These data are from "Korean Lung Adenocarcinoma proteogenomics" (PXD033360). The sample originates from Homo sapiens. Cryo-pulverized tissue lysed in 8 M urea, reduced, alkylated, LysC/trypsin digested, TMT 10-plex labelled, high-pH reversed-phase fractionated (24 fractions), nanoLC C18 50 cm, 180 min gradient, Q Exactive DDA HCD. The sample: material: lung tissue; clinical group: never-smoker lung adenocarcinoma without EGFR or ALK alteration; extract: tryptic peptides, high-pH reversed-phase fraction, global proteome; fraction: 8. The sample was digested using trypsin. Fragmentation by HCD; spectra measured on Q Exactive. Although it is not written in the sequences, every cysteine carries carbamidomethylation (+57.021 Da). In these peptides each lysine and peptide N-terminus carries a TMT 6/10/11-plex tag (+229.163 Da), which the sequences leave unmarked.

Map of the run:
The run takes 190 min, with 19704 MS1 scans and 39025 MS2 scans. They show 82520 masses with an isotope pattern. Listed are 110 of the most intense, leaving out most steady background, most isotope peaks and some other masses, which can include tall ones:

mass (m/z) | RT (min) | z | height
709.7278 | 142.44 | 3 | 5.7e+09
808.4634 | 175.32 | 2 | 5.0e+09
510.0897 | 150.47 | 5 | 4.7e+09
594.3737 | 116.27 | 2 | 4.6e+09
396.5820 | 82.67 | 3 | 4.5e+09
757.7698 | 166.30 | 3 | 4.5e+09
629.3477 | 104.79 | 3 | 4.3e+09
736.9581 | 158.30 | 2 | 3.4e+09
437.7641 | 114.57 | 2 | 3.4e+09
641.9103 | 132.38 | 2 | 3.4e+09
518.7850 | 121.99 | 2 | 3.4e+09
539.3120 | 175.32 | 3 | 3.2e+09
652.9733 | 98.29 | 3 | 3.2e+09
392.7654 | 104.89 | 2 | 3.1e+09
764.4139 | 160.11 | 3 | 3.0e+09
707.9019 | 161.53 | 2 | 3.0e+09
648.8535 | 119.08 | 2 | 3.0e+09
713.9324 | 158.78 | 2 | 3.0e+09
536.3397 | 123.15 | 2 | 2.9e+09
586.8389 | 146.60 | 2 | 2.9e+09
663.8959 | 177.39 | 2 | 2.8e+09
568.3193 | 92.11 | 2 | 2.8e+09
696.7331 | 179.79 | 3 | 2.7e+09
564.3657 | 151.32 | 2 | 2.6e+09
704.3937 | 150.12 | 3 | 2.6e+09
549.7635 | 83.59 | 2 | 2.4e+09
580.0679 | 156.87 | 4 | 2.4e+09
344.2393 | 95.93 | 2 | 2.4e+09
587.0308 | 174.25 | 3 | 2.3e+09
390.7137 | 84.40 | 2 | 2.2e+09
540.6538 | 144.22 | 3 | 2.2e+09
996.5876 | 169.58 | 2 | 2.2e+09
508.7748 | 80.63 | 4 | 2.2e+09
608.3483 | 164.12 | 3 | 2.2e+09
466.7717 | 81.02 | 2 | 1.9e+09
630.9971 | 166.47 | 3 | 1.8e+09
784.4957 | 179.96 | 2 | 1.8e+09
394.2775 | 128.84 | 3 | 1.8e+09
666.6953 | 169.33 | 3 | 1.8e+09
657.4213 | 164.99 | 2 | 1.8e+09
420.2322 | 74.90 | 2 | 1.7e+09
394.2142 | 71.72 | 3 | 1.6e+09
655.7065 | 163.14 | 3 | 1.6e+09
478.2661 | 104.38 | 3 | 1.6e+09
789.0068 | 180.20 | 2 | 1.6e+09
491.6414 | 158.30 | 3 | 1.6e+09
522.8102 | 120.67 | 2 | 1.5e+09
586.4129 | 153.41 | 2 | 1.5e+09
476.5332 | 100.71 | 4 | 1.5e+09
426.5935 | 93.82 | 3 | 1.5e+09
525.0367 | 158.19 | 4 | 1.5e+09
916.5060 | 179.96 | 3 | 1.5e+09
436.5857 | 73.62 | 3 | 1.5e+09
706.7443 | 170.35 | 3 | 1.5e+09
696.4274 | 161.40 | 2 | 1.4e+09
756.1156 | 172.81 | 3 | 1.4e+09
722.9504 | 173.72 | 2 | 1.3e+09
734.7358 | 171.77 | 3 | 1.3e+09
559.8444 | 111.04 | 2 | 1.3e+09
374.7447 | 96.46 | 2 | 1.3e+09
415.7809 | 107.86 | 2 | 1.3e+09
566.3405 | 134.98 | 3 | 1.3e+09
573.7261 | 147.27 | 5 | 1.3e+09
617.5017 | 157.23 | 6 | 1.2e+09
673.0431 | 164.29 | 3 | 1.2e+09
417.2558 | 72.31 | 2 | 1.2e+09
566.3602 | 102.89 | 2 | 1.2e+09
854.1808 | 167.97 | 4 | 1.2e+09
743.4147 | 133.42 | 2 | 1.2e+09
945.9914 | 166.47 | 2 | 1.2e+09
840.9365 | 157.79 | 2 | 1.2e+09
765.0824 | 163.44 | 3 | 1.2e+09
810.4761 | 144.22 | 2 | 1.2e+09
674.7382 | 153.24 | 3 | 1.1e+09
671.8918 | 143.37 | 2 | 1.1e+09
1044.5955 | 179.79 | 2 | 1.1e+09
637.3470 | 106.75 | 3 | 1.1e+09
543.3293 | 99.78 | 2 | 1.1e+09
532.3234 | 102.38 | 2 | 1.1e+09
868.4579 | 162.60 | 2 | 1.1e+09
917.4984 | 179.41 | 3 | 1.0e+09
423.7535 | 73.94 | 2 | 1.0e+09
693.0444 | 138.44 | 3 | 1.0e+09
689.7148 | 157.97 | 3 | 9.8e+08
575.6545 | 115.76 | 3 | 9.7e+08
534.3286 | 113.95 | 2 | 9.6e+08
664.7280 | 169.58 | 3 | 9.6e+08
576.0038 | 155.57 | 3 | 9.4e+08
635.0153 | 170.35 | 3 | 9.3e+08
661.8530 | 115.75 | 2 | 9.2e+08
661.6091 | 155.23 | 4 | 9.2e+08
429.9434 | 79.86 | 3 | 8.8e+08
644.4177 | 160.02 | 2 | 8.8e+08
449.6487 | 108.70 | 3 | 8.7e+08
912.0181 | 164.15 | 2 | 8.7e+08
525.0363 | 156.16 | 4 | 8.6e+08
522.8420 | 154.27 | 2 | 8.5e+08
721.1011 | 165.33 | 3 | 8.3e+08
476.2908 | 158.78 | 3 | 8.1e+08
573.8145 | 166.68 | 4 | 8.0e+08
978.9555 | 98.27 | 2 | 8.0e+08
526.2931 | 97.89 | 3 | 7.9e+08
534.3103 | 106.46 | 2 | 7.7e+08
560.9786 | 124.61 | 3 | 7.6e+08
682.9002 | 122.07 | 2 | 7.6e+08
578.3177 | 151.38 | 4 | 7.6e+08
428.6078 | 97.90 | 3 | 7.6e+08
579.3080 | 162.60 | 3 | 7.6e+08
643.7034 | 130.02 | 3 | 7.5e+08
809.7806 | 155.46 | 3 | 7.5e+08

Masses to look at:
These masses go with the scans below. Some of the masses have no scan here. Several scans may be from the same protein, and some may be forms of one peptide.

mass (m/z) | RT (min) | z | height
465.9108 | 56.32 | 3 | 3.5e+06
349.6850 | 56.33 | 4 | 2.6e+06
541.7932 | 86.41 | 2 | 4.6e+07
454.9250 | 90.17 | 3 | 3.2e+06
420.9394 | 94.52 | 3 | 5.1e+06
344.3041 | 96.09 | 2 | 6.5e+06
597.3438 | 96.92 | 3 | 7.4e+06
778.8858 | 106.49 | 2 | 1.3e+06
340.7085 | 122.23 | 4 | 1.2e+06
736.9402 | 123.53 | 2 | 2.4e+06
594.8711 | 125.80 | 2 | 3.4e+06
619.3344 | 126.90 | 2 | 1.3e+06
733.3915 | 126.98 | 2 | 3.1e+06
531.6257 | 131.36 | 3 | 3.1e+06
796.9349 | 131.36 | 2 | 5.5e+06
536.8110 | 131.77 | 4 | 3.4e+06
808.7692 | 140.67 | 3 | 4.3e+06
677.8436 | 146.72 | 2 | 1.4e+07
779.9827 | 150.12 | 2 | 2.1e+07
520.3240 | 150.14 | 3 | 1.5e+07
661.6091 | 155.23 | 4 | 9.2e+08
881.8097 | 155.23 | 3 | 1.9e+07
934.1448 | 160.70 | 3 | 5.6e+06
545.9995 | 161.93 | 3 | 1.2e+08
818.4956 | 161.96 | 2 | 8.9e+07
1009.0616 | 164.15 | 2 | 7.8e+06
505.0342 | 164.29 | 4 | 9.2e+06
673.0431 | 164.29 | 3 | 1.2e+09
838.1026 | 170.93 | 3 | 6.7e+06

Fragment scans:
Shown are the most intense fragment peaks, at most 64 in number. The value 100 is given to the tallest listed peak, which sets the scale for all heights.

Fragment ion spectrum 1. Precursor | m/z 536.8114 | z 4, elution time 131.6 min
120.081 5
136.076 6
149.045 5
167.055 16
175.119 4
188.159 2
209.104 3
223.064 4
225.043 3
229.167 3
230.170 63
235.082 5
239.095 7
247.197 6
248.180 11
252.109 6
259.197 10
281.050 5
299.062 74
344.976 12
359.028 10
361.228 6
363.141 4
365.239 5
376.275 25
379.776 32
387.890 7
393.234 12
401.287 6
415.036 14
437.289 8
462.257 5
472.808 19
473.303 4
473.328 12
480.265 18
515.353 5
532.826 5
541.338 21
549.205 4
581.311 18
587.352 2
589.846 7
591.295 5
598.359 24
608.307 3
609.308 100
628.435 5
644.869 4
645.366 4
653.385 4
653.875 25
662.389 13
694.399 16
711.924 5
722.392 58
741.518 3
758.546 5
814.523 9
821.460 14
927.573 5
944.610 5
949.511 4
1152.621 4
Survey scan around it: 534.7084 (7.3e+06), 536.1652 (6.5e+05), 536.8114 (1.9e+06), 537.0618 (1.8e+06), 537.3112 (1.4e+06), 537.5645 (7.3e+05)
Annotation: 376.275: y1; 758.546: y4; 379.776: y4++; 437.289: y5++; 944.610: y6; 472.808: y6++; 541.338: y7++; 361.228: y7+++; 598.359: y8++; 662.389: y9++; 711.924: y10++; 393.234: b1; 480.265: b2; 609.308: b3; 722.392: b4; 821.460: b5; 949.511: b6; 515.353: y2-NH3; 628.435: y3-NH3; 741.518: y4-NH3; 532.826: y7-NH3++; 589.846: y8-NH3++; 653.385: y9-H2O++; 653.875: y9-NH3++; 462.257: b2-H2O; 591.295: b3-H2O; 365.239: a1; 581.311: a3; 694.399: a4; 209.104: HA internal; 252.109: NH internal; 136.076: imm(Y); 230.170: cleaved tag
Assignment: YSELVQNHADLLRK
Conf.: 99%
From: Huntingtin-interacting protein 1 (HIP1, O00291)

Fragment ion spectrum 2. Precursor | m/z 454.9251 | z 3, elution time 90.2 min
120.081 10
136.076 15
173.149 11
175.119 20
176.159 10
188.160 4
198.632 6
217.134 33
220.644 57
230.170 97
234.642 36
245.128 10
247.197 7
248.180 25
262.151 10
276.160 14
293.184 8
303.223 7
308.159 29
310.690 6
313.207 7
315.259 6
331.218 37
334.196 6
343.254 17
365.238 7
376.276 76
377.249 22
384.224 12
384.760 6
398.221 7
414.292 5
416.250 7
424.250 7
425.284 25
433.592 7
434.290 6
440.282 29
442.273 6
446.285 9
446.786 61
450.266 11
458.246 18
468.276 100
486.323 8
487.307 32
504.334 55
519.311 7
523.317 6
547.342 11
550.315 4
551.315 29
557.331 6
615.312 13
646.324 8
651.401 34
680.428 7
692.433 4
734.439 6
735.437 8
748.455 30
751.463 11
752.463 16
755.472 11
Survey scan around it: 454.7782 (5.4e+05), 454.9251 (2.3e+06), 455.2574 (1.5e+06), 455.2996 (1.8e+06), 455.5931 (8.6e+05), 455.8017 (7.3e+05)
Annotation: 376.276: y1; 504.334: y2; 651.401: y3; 748.455: y4; 331.218: b1; 468.276: b2; 234.642: b2++; 615.312: b3; 308.159: b3++; 486.323: y2-H2O; 487.307: y2-NH3; 450.266: b2-H2O; 551.315: b3-CH4SO; 303.223: a1; 440.282: a2; 433.592: precursor-CH4SO+++; 217.134: PF-CO internal; 245.128: PF internal; 120.081: imm(F); 230.170: cleaved tag
Assignment: THM[Oxidation]PFQK
Conf.: 99%
From: Galectin-9 (LGALS9, O00182)

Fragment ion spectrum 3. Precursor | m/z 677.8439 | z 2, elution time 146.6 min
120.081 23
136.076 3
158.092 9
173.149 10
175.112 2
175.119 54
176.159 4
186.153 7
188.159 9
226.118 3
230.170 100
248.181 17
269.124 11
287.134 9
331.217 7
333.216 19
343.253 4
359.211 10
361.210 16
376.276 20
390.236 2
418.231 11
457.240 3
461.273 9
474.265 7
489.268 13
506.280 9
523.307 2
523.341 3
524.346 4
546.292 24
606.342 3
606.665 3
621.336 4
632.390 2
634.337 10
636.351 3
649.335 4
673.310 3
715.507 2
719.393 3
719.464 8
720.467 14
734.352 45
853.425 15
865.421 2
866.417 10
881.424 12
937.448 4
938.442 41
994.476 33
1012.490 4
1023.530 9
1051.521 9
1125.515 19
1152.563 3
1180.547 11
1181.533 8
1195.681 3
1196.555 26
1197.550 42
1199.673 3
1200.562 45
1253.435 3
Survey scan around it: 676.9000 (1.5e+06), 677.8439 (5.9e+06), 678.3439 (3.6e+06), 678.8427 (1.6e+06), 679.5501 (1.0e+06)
Annotation: 175.119: y1; 474.265: y4; 621.336: y5; 866.417: y8; 937.448: y9; 994.476: y10; 361.210: b1; 418.231: b2; 489.268: b3; 546.292: b4; 734.352: b6; 881.424: b7; 938.442: b8; 1051.521: b9; 158.092: y1-NH3; 287.134: y2-NH3; 457.240: y4-NH3; 333.216: a1; 390.236: a2; 461.273: a3; 853.425: a7; 1023.530: a9; 120.081: imm(F); 230.170: cleaved tag
Assignment: MGAGMGFGLER
Conf.: 99%
From: Heterogeneous nuclear ribonucleoprotein M (HNRNPM, P52272)

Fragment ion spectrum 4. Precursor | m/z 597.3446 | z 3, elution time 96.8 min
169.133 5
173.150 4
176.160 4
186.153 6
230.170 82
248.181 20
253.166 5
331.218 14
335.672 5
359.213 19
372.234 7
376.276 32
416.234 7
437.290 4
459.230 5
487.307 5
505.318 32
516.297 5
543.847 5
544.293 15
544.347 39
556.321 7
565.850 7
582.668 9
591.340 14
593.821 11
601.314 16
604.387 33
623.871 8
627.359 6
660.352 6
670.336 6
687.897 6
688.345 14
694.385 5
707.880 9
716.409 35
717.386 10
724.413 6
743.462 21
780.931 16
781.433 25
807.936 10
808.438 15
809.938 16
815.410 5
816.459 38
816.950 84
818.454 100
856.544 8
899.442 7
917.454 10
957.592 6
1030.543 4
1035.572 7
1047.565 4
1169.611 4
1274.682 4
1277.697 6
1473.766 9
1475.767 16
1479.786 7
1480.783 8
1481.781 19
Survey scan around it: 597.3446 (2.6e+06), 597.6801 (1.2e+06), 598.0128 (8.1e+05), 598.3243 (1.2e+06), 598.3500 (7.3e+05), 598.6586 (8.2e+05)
Annotation: 376.276: y1; 505.318: y2; 253.166: y2++; 604.387: y3; 437.290: y5++; 623.871: y9++; 687.897: y10++; 716.409: y11++; 359.213: b1; 416.234: b2; 544.293: b3; 601.314: b4; 688.345: b5; 917.454: b7; 1030.543: b8; 593.821: b9++; 707.880: b11++; 487.307: y2-H2O; 743.462: y4-NH3; 372.234: y4-NH3++; 856.544: y5-NH3; 957.592: y6-NH3; 670.336: b5-H2O; 899.442: b7-H2O; 1169.611: b9-NH3; 331.218: a1; 516.297: a3; 660.352: a5; 591.340: precursor-H2O+++; 230.170: cleaved tag
Assignment: EGQGSQTLRVEK
Conf.: 99%
From: Proton-coupled zinc antiporter SLC30A9, mitochondrial (SLC30A9, Q6PML9)
Probably co-isolated: GETGPSGPVGPAGAVGPR, charge 3, m/z 597.99; its peaks: 556.321: y6; 627.359: y7; 724.413: y8; 781.433: y9; 815.410: b7

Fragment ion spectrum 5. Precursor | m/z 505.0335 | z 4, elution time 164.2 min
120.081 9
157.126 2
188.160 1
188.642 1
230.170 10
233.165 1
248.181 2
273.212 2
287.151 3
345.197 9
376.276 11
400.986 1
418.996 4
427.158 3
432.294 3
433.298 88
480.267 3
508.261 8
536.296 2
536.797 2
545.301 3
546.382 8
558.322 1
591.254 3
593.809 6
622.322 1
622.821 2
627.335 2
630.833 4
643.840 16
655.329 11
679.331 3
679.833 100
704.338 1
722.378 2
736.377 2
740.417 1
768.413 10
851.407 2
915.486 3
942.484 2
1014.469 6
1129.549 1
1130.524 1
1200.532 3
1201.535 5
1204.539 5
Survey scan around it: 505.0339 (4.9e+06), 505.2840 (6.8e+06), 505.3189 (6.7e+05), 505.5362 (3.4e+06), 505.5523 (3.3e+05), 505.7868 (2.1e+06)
Annotation: 376.276: y1; 188.642: y1++; 433.298: y2; 546.382: y3; 345.197: b1; 508.261: b2; 655.329: b3; 768.413: b4; 915.486: b5; 536.296: b6++; 593.809: b7++; 622.322: b8++; 679.833: b9++; 736.377: b10++; 480.267: a2; 627.335: a3; 740.417: a4; 120.081: imm(F); 230.170: cleaved tag; 536.797: b6++ isotope; 622.821: b8++ isotope
Assignment: DYFLFRDGDILGK
Conf.: 99%
From: 10 kDa heat shock protein, mitochondrial (HSPE1, P61604)

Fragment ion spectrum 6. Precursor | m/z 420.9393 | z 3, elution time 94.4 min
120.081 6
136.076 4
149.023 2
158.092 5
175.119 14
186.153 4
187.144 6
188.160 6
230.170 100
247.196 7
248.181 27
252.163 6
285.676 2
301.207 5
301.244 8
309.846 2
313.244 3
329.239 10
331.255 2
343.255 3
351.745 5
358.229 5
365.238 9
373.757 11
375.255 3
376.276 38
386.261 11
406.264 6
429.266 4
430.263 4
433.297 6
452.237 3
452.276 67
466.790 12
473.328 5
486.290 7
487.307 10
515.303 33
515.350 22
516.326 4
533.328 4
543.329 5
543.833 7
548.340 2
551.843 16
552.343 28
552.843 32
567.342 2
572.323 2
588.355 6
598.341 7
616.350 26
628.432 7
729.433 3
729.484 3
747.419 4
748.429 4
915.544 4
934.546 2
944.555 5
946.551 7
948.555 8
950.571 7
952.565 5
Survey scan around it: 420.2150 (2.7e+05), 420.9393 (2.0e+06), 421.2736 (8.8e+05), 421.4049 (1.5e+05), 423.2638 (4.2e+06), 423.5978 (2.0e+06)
Annotation: 376.276: y1; 373.757: y4++; 466.790: y6++; 329.239: b1; 386.261: b2; 515.303: b3; 616.350: b4; 729.433: b5; 515.350: y2-NH3; 628.432: y3-NH3; 729.484: y4-NH3; 915.544: y6-NH3; 598.341: b4-H2O; 301.244: a1; 487.307: a3; 588.355: a4; 230.170: cleaved tag
Assignment: VGETIRK
Conf.: 99%
From: Sodium-dependent phosphate transporter 2 (SLC20A2, Q08357)

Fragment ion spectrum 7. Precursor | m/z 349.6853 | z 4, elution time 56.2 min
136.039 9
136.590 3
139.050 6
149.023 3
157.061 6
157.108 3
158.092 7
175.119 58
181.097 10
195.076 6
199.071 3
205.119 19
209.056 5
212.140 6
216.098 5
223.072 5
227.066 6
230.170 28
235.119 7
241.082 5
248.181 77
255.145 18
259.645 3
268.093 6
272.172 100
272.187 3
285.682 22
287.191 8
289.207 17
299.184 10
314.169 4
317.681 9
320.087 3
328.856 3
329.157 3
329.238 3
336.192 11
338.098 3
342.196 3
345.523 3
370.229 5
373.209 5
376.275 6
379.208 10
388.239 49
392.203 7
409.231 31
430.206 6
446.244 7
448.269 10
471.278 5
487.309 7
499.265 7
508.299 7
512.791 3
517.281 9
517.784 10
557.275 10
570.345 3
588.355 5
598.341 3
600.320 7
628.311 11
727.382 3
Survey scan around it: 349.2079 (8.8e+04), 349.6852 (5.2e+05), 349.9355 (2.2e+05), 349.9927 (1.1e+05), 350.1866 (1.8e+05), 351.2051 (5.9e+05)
Annotation: 175.119: y1; 272.172: y2; 136.590: y2++; 409.231: y3; 205.119: y3++; 508.299: y4; 157.108: y1-H2O; 158.092: y1-NH3; 255.145: y2-NH3; 392.203: y3-NH3; 230.170: cleaved tag
Assignment: NEQESAVHPR
Conf.: 90%
From: Drebrin-like protein (DBNL, Q9UJU6)

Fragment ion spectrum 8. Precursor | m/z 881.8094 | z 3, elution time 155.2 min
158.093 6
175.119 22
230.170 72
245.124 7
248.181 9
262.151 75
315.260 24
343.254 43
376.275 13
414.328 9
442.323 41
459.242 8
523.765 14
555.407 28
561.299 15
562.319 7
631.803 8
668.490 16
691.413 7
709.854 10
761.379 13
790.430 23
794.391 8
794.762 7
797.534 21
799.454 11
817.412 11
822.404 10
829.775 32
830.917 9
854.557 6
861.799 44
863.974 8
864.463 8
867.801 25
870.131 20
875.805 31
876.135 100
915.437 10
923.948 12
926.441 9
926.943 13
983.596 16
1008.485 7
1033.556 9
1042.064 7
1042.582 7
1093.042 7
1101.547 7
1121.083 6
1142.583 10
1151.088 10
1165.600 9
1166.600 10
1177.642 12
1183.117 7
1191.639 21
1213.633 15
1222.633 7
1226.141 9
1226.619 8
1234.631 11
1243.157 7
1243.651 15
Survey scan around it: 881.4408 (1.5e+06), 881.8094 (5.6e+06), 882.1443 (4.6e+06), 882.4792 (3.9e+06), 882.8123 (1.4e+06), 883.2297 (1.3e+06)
Annotation: 175.119: y1; 262.151: y2; 561.299: y5; 761.379: y7; 459.242: y8++; 523.765: y9++; 631.803: y11++; 709.854: y12++; 830.917: y14++; 923.948: y16++; 1101.547: y19++; 1151.088: y20++; 343.254: b1; 442.323: b2; 555.407: b3; 668.490: b4; 797.534: b5; 854.557: b6; 983.596: b7; 691.413: b10++; 799.454: b12++; 863.974: b13++; 1042.064: b16++; 1191.639: b19++; 158.093: y1-NH3; 245.124: y2-NH3; 822.404: y14-NH3++; 915.437: y16-NH3++; 1093.042: y19-NH3++; 1142.583: y20-NH3++; 1033.556: b16-NH3++; 1183.117: b19-NH3++; 1226.141: b20-H2O++; 315.260: a1; 414.328: a2; 875.805: precursor-H2O+++; 876.135: precursor-NH3+++; 230.170: cleaved tag
Assignment: LVILEGELERSEERAEVAESR
Conf.: 99%
From: Isoform 2 of Tropomyosin beta chain (TPM2, P07951-2) (or a close relative)

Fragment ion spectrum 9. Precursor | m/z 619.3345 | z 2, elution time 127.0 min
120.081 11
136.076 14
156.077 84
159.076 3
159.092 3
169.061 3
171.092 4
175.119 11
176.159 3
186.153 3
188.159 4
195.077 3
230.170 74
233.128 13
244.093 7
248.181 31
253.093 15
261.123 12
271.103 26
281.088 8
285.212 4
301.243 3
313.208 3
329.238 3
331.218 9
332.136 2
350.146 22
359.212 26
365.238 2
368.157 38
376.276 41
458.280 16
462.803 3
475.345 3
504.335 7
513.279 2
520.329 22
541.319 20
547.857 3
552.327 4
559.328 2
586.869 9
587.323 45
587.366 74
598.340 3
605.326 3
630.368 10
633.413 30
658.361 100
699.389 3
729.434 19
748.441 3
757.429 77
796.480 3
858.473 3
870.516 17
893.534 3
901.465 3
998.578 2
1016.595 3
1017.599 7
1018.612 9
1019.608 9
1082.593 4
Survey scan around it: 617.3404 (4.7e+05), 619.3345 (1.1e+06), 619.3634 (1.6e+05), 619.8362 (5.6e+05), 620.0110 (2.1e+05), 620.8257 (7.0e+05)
Annotation: 156.077: y1; 271.103: y2; 368.157: y3; 359.212: b1; 458.280: b2; 587.323: b3; 658.361: b4; 757.429: b5; 870.516: b6; 1082.593: b8; 253.093: y2-H2O; 350.146: y3-H2O; 331.218: a1; 559.328: a3; 630.368: a4; 729.434: a5; 230.170: cleaved tag
Assignment: EVEAVIPDH
Conf.: 99%
From: Trifunctional enzyme subunit alpha, mitochondrial (HADHA, P40939)

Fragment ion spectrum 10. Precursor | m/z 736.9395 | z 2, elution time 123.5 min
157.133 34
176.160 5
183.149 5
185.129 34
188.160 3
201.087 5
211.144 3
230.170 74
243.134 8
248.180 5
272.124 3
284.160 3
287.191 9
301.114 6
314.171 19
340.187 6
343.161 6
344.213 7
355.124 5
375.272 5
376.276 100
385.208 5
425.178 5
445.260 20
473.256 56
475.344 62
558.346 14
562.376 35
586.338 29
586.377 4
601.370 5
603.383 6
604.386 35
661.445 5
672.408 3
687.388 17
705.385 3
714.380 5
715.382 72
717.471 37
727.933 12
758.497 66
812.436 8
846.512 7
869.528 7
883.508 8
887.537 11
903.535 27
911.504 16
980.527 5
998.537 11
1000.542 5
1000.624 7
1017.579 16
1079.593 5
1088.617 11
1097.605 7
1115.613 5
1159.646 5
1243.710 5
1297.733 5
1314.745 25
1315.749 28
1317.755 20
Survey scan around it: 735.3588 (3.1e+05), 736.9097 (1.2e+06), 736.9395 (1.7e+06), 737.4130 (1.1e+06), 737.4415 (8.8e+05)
Annotation: 376.276: y1; 475.344: y2; 562.376: y3; 661.445: y4; 758.497: y5; 887.537: y6; 1000.624: y7; 287.191: b1; 344.213: b2; 473.256: b3; 586.338: b4; 715.382: b5; 812.436: b6; 911.504: b7; 998.537: b8; 1097.605: b9; 869.528: y6-H2O; 980.527: b8-H2O; 1079.593: b9-H2O; 445.260: a3; 558.346: a4; 687.388: a5; 883.508: a7; 727.933: precursor-H2O++; 243.134: EI internal; 284.160: PVS internal; 340.187: IQ[Deamidated]P internal; 230.170: cleaved tag
Assignment: GGEIQ[Deamidated]PVSVK
Conf.: 99%
From: 10 kDa heat shock protein, mitochondrial (HSPE1, P61604)

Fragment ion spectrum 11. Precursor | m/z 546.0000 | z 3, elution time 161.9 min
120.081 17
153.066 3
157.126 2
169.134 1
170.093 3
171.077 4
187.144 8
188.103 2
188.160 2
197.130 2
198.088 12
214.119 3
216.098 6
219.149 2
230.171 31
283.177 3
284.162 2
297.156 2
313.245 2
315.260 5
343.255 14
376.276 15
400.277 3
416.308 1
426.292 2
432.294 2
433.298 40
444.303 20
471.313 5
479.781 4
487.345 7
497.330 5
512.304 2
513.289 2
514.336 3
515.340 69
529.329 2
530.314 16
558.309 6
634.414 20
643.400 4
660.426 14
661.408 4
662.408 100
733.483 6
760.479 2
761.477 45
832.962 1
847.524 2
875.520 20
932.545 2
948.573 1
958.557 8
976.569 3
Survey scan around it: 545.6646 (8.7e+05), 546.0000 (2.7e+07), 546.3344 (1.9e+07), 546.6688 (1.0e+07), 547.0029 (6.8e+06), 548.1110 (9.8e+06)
Annotation: 376.276: y1; 433.298: y2; 660.426: y4; 343.255: b1; 444.303: b2; 515.340: b3; 662.408: b4; 761.477: b5; 875.520: b6; 976.569: b7; 529.329: y3-H2O; 530.314: y3-NH3; 643.400: y4-NH3; 426.292: b2-H2O; 497.330: b3-H2O; 958.557: b7-H2O; 315.260: a1; 416.308: a2; 487.345: a3; 634.414: a4; 733.483: a5; 847.524: a6; 948.573: a7; 188.103: NT-CO internal; 198.088: NT-H2O internal; 214.119: VN internal; 216.098: NT internal; 120.081: imm(F); 230.171: cleaved tag
Assignment: LTAFVNTLNGK
Conf.: 99%
From: 26S proteasome non-ATPase regulatory subunit 4 (PSMD4, P55036) (or a close relative)

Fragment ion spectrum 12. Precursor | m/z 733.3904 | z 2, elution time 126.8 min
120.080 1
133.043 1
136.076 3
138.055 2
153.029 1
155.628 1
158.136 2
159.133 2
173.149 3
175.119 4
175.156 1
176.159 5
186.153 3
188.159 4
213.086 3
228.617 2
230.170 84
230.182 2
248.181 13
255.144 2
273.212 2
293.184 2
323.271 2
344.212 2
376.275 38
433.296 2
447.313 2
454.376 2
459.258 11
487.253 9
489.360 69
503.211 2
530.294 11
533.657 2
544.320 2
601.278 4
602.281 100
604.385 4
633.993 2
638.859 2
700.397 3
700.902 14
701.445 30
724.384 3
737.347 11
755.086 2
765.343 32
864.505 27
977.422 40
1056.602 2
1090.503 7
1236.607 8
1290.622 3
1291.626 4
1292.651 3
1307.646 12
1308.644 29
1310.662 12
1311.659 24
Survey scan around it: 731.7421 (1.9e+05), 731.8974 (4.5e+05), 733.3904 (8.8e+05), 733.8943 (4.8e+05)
Annotation: 376.275: y1; 489.360: y2; 604.385: y3; 701.445: y4; 864.505: y5; 487.253: b2; 602.281: b3; 765.343: b4; 977.422: b6; 1090.503: b7; 459.258: a2; 737.347: a4; 724.384: precursor-H2O++; 213.086: PD internal; 133.043: imm(C(cam)); 136.076: imm(Y); 230.170: cleaved tag
Assignment: PCDYPDIK
Conf.: 99%
From: Complement factor H (CFH, P08603)

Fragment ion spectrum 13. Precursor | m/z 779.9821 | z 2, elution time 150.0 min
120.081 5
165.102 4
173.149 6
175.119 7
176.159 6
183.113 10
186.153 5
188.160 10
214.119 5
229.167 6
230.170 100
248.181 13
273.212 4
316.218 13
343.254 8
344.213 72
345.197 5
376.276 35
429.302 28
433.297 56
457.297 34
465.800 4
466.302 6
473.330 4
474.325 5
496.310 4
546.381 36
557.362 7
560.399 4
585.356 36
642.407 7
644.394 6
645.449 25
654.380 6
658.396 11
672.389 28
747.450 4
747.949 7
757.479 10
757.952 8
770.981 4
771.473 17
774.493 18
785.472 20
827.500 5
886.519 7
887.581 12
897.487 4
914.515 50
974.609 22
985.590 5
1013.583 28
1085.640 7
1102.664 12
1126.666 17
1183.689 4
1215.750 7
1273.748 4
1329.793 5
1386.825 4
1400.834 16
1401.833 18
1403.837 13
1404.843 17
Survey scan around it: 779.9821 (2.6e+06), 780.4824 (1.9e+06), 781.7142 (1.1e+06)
Annotation: 376.276: y1; 433.297: y2; 546.381: y3; 645.449: y4; 774.493: y5; 887.581: y6; 974.609: y7; 1102.664: y8; 1215.750: y9; 344.213: b1; 457.297: b2; 585.356: b3; 672.389: b4; 785.472: b5; 914.515: b6; 1013.583: b7; 1126.666: b8; 1183.689: b9; 1085.640: y8-NH3; 654.380: b4-H2O; 897.487: b6-NH3; 316.218: a1; 429.302: a2; 557.362: a3; 644.394: a4; 757.479: a5; 886.519: a6; 985.590: a7; 770.981: precursor-H2O++; 771.473: precursor-NH3++; 230.170: cleaved tag
Assignment: NIQSLEVIGK
Conf.: 99%
From: Platelet basic protein (PPBP, P02775)

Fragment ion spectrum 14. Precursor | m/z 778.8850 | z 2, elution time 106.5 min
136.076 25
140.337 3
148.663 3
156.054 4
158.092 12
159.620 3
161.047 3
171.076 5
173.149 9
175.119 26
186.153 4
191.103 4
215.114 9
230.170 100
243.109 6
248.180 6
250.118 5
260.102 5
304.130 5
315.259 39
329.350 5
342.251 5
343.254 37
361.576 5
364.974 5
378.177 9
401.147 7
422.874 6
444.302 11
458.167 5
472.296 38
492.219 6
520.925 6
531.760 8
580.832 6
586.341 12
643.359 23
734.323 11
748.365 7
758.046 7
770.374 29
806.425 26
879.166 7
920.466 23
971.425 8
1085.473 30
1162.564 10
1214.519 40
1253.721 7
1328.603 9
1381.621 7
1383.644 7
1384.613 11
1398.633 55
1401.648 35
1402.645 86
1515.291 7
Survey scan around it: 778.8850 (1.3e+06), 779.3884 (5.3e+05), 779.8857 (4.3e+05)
Annotation: 175.119: y1; 971.425: y8; 1085.473: y9; 1214.519: y10; 343.254: b1; 472.296: b2; 586.341: b3; 643.359: b4; 806.425: b5; 920.466: b6; 1162.564: b8; 158.092: y1-NH3; 215.114: y2-NH3; 378.177: y3-NH3; 492.219: y4-NH3; 734.323: y6-NH3; 315.259: a1; 444.302: a2; 770.374: precursor-NH3++; 243.109: NQ internal; 136.076: imm(Y); 230.170: cleaved tag
Assignment: LENGYNQNYGR
Conf.: 99%
From: Complement factor H (CFH, P08603) (or a close relative)

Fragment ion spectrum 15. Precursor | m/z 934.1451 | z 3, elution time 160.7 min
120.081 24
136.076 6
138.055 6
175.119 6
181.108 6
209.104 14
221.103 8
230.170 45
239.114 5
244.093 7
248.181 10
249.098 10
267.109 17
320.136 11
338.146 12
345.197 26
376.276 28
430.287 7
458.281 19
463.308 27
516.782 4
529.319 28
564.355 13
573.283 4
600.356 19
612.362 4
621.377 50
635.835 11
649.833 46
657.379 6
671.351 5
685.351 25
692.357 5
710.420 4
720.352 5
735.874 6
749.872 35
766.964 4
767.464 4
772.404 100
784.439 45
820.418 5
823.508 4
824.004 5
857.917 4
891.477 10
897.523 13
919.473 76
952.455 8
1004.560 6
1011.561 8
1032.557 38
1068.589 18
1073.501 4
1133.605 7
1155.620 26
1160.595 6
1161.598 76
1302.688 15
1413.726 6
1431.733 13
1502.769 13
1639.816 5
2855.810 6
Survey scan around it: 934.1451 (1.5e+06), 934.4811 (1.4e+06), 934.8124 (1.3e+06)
Annotation: 376.276: y1; 463.308: y2; 564.355: y3; 621.377: y4; 784.439: y5; 897.523: y6; 1011.561: y7; 1068.589: y8; 1155.620: y9; 1302.688: y10; 1431.733: y11; 1502.769: y12; 1639.816: y13; 820.418: y13++; 345.197: b1; 458.281: b2; 529.319: b3; 600.356: b4; 657.379: b5; 772.404: b6; 919.473: b7; 1032.557: b8; 1161.598: b9; 649.833: b10++; 685.351: b11++; 749.872: b12++; 952.455: b16++; 1413.726: y11-H2O; 857.917: b14-H2O++; 430.287: a2; 891.477: a7; 1004.560: a8; 1133.605: a9; 181.108: HA-CO internal; 209.104: HA internal; 239.114: EH-CO internal; 244.093: AGD internal; 249.098: EH-H2O internal; 267.109: EH internal; 320.136: EHA-H2O internal; 338.146: EHA internal; 120.081: imm(F); 136.076: imm(Y); 230.170: cleaved tag
Assignment: DIAAGDFIEHAEFSGNLYGTSK
Conf.: 99%
From: Guanylate kinase (GUK1, Q16774)

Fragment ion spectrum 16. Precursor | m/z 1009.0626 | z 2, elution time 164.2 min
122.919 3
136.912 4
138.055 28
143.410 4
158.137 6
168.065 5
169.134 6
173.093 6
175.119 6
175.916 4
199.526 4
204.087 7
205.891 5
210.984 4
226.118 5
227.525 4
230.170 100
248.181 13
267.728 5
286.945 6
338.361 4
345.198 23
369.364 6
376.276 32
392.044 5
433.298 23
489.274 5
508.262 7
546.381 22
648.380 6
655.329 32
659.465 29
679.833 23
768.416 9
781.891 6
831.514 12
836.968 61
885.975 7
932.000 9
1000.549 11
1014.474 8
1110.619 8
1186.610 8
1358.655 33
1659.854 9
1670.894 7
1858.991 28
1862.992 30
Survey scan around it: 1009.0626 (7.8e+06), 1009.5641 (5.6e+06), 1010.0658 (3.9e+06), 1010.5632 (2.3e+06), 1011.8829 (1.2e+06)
The same neutral mass as scan 5, at another charge and at about the same time. Recurring here: scan 5's b1, b2, b3, b4, b9++, y1, y2 and y3.
Annotation: 376.276: y1; 433.298: y2; 546.381: y3; 659.465: y4; 831.514: y6; 836.968: y12++; 345.198: b1; 508.262: b2; 655.329: b3; 768.416: b4; 1186.610: b7; 1358.655: b9; 679.833: b9++; 1000.549: precursor-NH3++; 230.170: cleaved tag
Assignment: DYFLFRDGDILGK
Conf.: 99%
From: 10 kDa heat shock protein, mitochondrial (HSPE1, P61604)

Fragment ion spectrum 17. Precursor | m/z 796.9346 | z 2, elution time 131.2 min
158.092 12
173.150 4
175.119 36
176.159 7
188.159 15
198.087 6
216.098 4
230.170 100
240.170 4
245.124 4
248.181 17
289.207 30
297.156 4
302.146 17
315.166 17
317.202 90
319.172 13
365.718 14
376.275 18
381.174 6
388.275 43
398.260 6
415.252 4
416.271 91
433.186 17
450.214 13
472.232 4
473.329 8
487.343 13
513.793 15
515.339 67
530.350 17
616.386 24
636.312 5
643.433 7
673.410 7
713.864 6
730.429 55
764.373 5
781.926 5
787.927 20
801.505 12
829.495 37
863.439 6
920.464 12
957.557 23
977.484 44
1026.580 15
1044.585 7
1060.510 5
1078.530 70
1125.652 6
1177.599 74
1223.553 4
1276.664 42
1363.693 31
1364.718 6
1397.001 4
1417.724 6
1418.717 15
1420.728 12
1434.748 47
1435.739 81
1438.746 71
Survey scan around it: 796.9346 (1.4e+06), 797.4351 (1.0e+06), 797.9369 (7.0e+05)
Annotation: 175.119: y1; 319.172: y3; 450.214: y4; 636.312: y6; 764.373: y7; 863.439: y8; 920.464: y9; 977.484: y10; 1078.530: y11; 1177.599: y12; 1276.664: y13; 317.202: b1; 416.271: b2; 515.339: b3; 616.386: b4; 673.410: b5; 730.429: b6; 829.495: b7; 957.557: b8; 1044.585: b9; 158.092: y1-NH3; 245.124: y2-NH3; 302.146: y3-NH3; 433.186: y4-NH3; 398.260: b2-H2O; 1026.580: b9-H2O; 1125.652: b10-H2O; 289.207: a1; 388.275: a2; 487.343: a3; 801.505: a7; 787.927: precursor-H2O++; 198.087: QS-H2O internal; 216.098: QS internal; 297.156: VQS-H2O internal; 315.166: VQS internal; 230.170: cleaved tag
Assignment: SVVTGGVQSVMGSR
Conf.: 99%
From: Perilipin-3 (PLIN3, O60664)

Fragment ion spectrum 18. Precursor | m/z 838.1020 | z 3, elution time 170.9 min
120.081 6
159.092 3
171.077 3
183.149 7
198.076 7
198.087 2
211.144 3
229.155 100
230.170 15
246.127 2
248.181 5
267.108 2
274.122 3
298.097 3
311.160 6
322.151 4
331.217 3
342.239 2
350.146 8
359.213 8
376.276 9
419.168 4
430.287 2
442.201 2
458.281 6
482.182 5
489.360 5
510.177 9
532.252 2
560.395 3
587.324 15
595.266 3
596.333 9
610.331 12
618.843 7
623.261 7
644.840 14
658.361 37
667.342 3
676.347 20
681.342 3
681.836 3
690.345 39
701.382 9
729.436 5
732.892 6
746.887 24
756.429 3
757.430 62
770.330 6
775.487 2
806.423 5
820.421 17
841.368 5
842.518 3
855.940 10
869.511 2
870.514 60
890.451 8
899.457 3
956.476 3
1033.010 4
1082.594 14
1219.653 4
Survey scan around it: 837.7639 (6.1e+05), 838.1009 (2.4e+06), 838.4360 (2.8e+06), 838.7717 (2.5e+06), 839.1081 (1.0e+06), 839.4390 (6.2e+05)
Compared with scan 9, this peptide measures about 1274.63 Da heavier. The peaks in common include that scan's b1, b2, b3, b4, b5, b6 and b8.
Annotation: 229.155: y2; 342.239: y3; 359.213: b1; 458.281: b2; 587.324: b3; 658.361: b4; 757.430: b5; 870.514: b6; 1082.594: b8; 1219.653: b9; 610.331: b9++; 690.345: b10++; 746.887: b11++; 820.421: b12++; 855.940: b13++; 899.457: b14++; 956.476: b15++; 211.144: y2-H2O; 681.342: b10-H2O++; 890.451: b14-H2O++; 331.217: a1; 430.287: a2; 729.436: a5; 842.518: a6; 246.127: CI-CO internal; 274.122: CI internal; 298.097: HC internal; 350.146: PDH internal; 510.177: PDHC internal; 623.261: PDHCI internal; 770.330: PDHCIF internal; 120.081: imm(F); 230.170: cleaved tag
Assignment: EVEAVIPDHCIFASNTSALPI
Conf.: 99%
From: Trifunctional enzyme subunit alpha, mitochondrial (HADHA, P40939)

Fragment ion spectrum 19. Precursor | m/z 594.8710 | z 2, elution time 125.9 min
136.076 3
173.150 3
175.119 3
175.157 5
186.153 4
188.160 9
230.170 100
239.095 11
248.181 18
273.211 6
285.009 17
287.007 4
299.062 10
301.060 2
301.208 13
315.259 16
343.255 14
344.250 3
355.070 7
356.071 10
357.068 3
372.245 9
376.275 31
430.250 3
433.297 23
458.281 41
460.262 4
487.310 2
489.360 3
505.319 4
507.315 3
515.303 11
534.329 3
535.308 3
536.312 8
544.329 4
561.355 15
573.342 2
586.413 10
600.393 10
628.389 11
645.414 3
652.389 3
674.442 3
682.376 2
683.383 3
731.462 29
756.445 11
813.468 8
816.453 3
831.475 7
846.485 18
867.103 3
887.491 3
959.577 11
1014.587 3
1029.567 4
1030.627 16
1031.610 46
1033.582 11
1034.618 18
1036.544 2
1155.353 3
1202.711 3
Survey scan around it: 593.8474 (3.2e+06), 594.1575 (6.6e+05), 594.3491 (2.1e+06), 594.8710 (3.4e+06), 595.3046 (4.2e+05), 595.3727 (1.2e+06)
Annotation: 376.275: y1; 433.297: y2; 561.355: y3; 674.442: y4; 731.462: y5; 846.485: y6; 343.255: b1; 458.281: b2; 515.303: b3; 628.389: b4; 756.445: b5; 813.468: b6; 544.329: y3-NH3; 315.259: a1; 487.310: a3; 600.393: a4; 230.170: cleaved tag
Assignment: LDGLQGK
Conf.: 99%
From: Trafficking protein particle complex subunit 12 (TRAPPC12, Q8WVT3)

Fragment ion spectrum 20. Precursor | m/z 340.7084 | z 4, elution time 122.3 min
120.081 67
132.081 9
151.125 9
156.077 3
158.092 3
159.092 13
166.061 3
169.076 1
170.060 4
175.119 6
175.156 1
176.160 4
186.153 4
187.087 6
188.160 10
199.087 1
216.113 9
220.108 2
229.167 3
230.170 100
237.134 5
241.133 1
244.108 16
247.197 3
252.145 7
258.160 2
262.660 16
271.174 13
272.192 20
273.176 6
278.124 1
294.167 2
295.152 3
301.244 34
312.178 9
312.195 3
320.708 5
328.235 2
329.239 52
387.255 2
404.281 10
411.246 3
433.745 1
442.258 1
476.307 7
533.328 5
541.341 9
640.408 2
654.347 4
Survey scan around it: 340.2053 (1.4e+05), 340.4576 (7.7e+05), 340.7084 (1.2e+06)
Annotation: none made
Assignment: no confident match

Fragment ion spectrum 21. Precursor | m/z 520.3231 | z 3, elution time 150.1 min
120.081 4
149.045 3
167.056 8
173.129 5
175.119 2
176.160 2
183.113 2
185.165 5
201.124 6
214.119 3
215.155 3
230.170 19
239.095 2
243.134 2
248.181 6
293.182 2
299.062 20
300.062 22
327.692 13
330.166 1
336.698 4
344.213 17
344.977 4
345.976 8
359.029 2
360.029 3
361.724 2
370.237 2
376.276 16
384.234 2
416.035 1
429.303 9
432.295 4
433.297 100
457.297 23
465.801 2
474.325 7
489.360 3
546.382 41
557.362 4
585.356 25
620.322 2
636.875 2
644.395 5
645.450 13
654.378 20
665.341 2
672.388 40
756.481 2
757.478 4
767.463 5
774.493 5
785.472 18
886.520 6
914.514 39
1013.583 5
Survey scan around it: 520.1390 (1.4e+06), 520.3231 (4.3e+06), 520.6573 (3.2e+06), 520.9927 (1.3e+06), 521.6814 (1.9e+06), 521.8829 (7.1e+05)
The same neutral mass as scan 13, in a different charge state and at about the same time. Shared peaks include scan 13's b5, b6, b7, y1, y2, y3, y4 and y5.
Annotation: 376.276: y1; 433.297: y2; 546.382: y3; 645.450: y4; 774.493: y5; 344.213: b1; 457.297: b2; 585.356: b3; 672.388: b4; 785.472: b5; 914.514: b6; 1013.583: b7; 756.481: y5-H2O; 654.378: b4-H2O; 767.463: b5-H2O; 429.303: a2; 557.362: a3; 644.395: a4; 757.478: a5; 886.520: a6; 173.129: SL-CO internal; 183.113: SL-H2O internal; 201.124: SL internal; 243.134: LE internal; 330.166: SLE internal; 230.170: cleaved tag
Assignment: NIQSLEVIGK
Conf.: 99%
From: Platelet basic protein (PPBP, P02775)

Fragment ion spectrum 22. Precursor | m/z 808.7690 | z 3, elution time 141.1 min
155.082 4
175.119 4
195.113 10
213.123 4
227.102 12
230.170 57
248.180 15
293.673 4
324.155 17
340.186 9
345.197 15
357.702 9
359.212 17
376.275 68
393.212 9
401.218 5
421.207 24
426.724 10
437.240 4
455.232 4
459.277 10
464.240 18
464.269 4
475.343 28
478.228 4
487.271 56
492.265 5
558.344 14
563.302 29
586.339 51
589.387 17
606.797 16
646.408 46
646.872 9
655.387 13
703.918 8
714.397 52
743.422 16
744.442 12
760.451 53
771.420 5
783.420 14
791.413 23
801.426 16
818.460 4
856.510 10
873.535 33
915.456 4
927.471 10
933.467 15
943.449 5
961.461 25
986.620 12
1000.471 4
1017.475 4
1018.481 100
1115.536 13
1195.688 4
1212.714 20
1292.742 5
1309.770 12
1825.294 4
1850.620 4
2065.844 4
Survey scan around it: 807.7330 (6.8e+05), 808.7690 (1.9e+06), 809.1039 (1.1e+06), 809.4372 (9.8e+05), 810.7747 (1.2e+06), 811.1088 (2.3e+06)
Annotation: 376.275: y1; 475.343: y2; 589.387: y3; 646.408: y4; 760.451: y5; 873.535: y6; 986.620: y7; 1212.714: y9; 1309.770: y10; 655.387: y10++; 703.918: y11++; 359.212: b1; 487.271: b2; 586.339: b3; 714.397: b4; 801.426: b5; 961.461: b6; 1018.481: b7; 1115.536: b8; 743.422: y5-NH3; 856.510: y6-NH3; 1195.688: y9-NH3; 1292.742: y10-NH3; 646.872: y10-NH3++; 783.420: b5-H2O; 943.449: b6-H2O; 1000.471: b7-H2O; 459.277: a2; 933.467: a6; 155.082: GP internal; 195.113: PP internal; 227.102: PE internal; 324.155: PPE internal; 340.186: PEL internal; 421.207: PPPE internal; 437.240: PPEL internal; 230.170: cleaved tag
Assignment: EQVQSCGPPPELLNGNVK
Conf.: 99%
From: Complement factor H (CFH, P08603)

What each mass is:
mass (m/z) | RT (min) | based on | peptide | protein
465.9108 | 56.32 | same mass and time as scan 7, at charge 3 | NEQESAVHPR | DBNL
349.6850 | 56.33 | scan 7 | NEQESAVHPR | DBNL
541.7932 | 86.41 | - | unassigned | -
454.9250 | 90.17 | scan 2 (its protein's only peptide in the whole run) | THM[Oxidation]PFQK | LGALS9 (rests on one peptide)
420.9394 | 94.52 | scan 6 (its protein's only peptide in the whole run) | VGETIRK | SLC20A2 (rests on one peptide)
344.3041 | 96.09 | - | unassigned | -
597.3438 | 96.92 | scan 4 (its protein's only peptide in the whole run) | EGQGSQTLRVEK | SLC30A9 (rests on one peptide)
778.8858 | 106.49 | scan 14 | LENGYNQNYGR | CFH (or a close relative)
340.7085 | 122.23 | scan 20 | unassigned | -
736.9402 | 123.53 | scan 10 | GGEIQ[Deamidated]PVSVK | HSPE1
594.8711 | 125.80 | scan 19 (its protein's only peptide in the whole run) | LDGLQGK | TRAPPC12 (rests on one peptide)
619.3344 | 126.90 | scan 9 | EVEAVIPDH | HADHA
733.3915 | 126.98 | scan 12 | PCDYPDIK | CFH
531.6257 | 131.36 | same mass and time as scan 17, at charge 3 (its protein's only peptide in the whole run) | SVVTGGVQSVMGSR | PLIN3 (rests on one peptide)
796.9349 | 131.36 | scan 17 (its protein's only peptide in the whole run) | SVVTGGVQSVMGSR | PLIN3 (rests on one peptide)
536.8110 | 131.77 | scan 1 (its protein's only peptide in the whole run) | YSELVQNHADLLRK | HIP1 (rests on one peptide)
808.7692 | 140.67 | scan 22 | EQVQSCGPPPELLNGNVK | CFH
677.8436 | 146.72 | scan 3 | MGAGMGFGLER | HNRNPM
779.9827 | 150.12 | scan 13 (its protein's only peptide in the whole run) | NIQSLEVIGK | PPBP (rests on one peptide)
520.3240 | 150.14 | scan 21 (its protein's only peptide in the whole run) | NIQSLEVIGK | PPBP (rests on one peptide)
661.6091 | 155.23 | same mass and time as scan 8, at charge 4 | LVILEGELERSEERAEVAESR | TPM2 (or a close relative)
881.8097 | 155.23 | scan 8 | LVILEGELERSEERAEVAESR | TPM2 (or a close relative)
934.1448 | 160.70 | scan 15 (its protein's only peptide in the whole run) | DIAAGDFIEHAEFSGNLYGTSK | GUK1 (rests on one peptide)
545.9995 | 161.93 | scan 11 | LTAFVNTLNGK | PSMD4 (or a close relative)
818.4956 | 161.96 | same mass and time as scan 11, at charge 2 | LTAFVNTLNGK | PSMD4 (or a close relative)
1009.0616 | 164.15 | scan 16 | DYFLFRDGDILGK | HSPE1
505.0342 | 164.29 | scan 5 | DYFLFRDGDILGK | HSPE1
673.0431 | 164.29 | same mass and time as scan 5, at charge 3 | DYFLFRDGDILGK | HSPE1
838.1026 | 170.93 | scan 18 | EVEAVIPDHCIFASNTSALPI | HADHA

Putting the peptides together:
- Scans 5, 10 and 16: 2 peptides of 10 kDa heat shock protein, mitochondrial (HSPE1, P61604). These scans cover residues 57-66 and 87-99 of its 102 residues.
- Scans 9 and 18: 2 peptides of Trifunctional enzyme subunit alpha, mitochondrial (HADHA, P40939). These scans cover residues 461-481 of its 763 residues.
- Scans 12, 14 and 22: 3 peptides of Complement factor H (CFH, P08603). These scans cover residues 324-331, 394-404 and 625-642 of its 1231 residues. 1 of the peptides could also come from a close relative.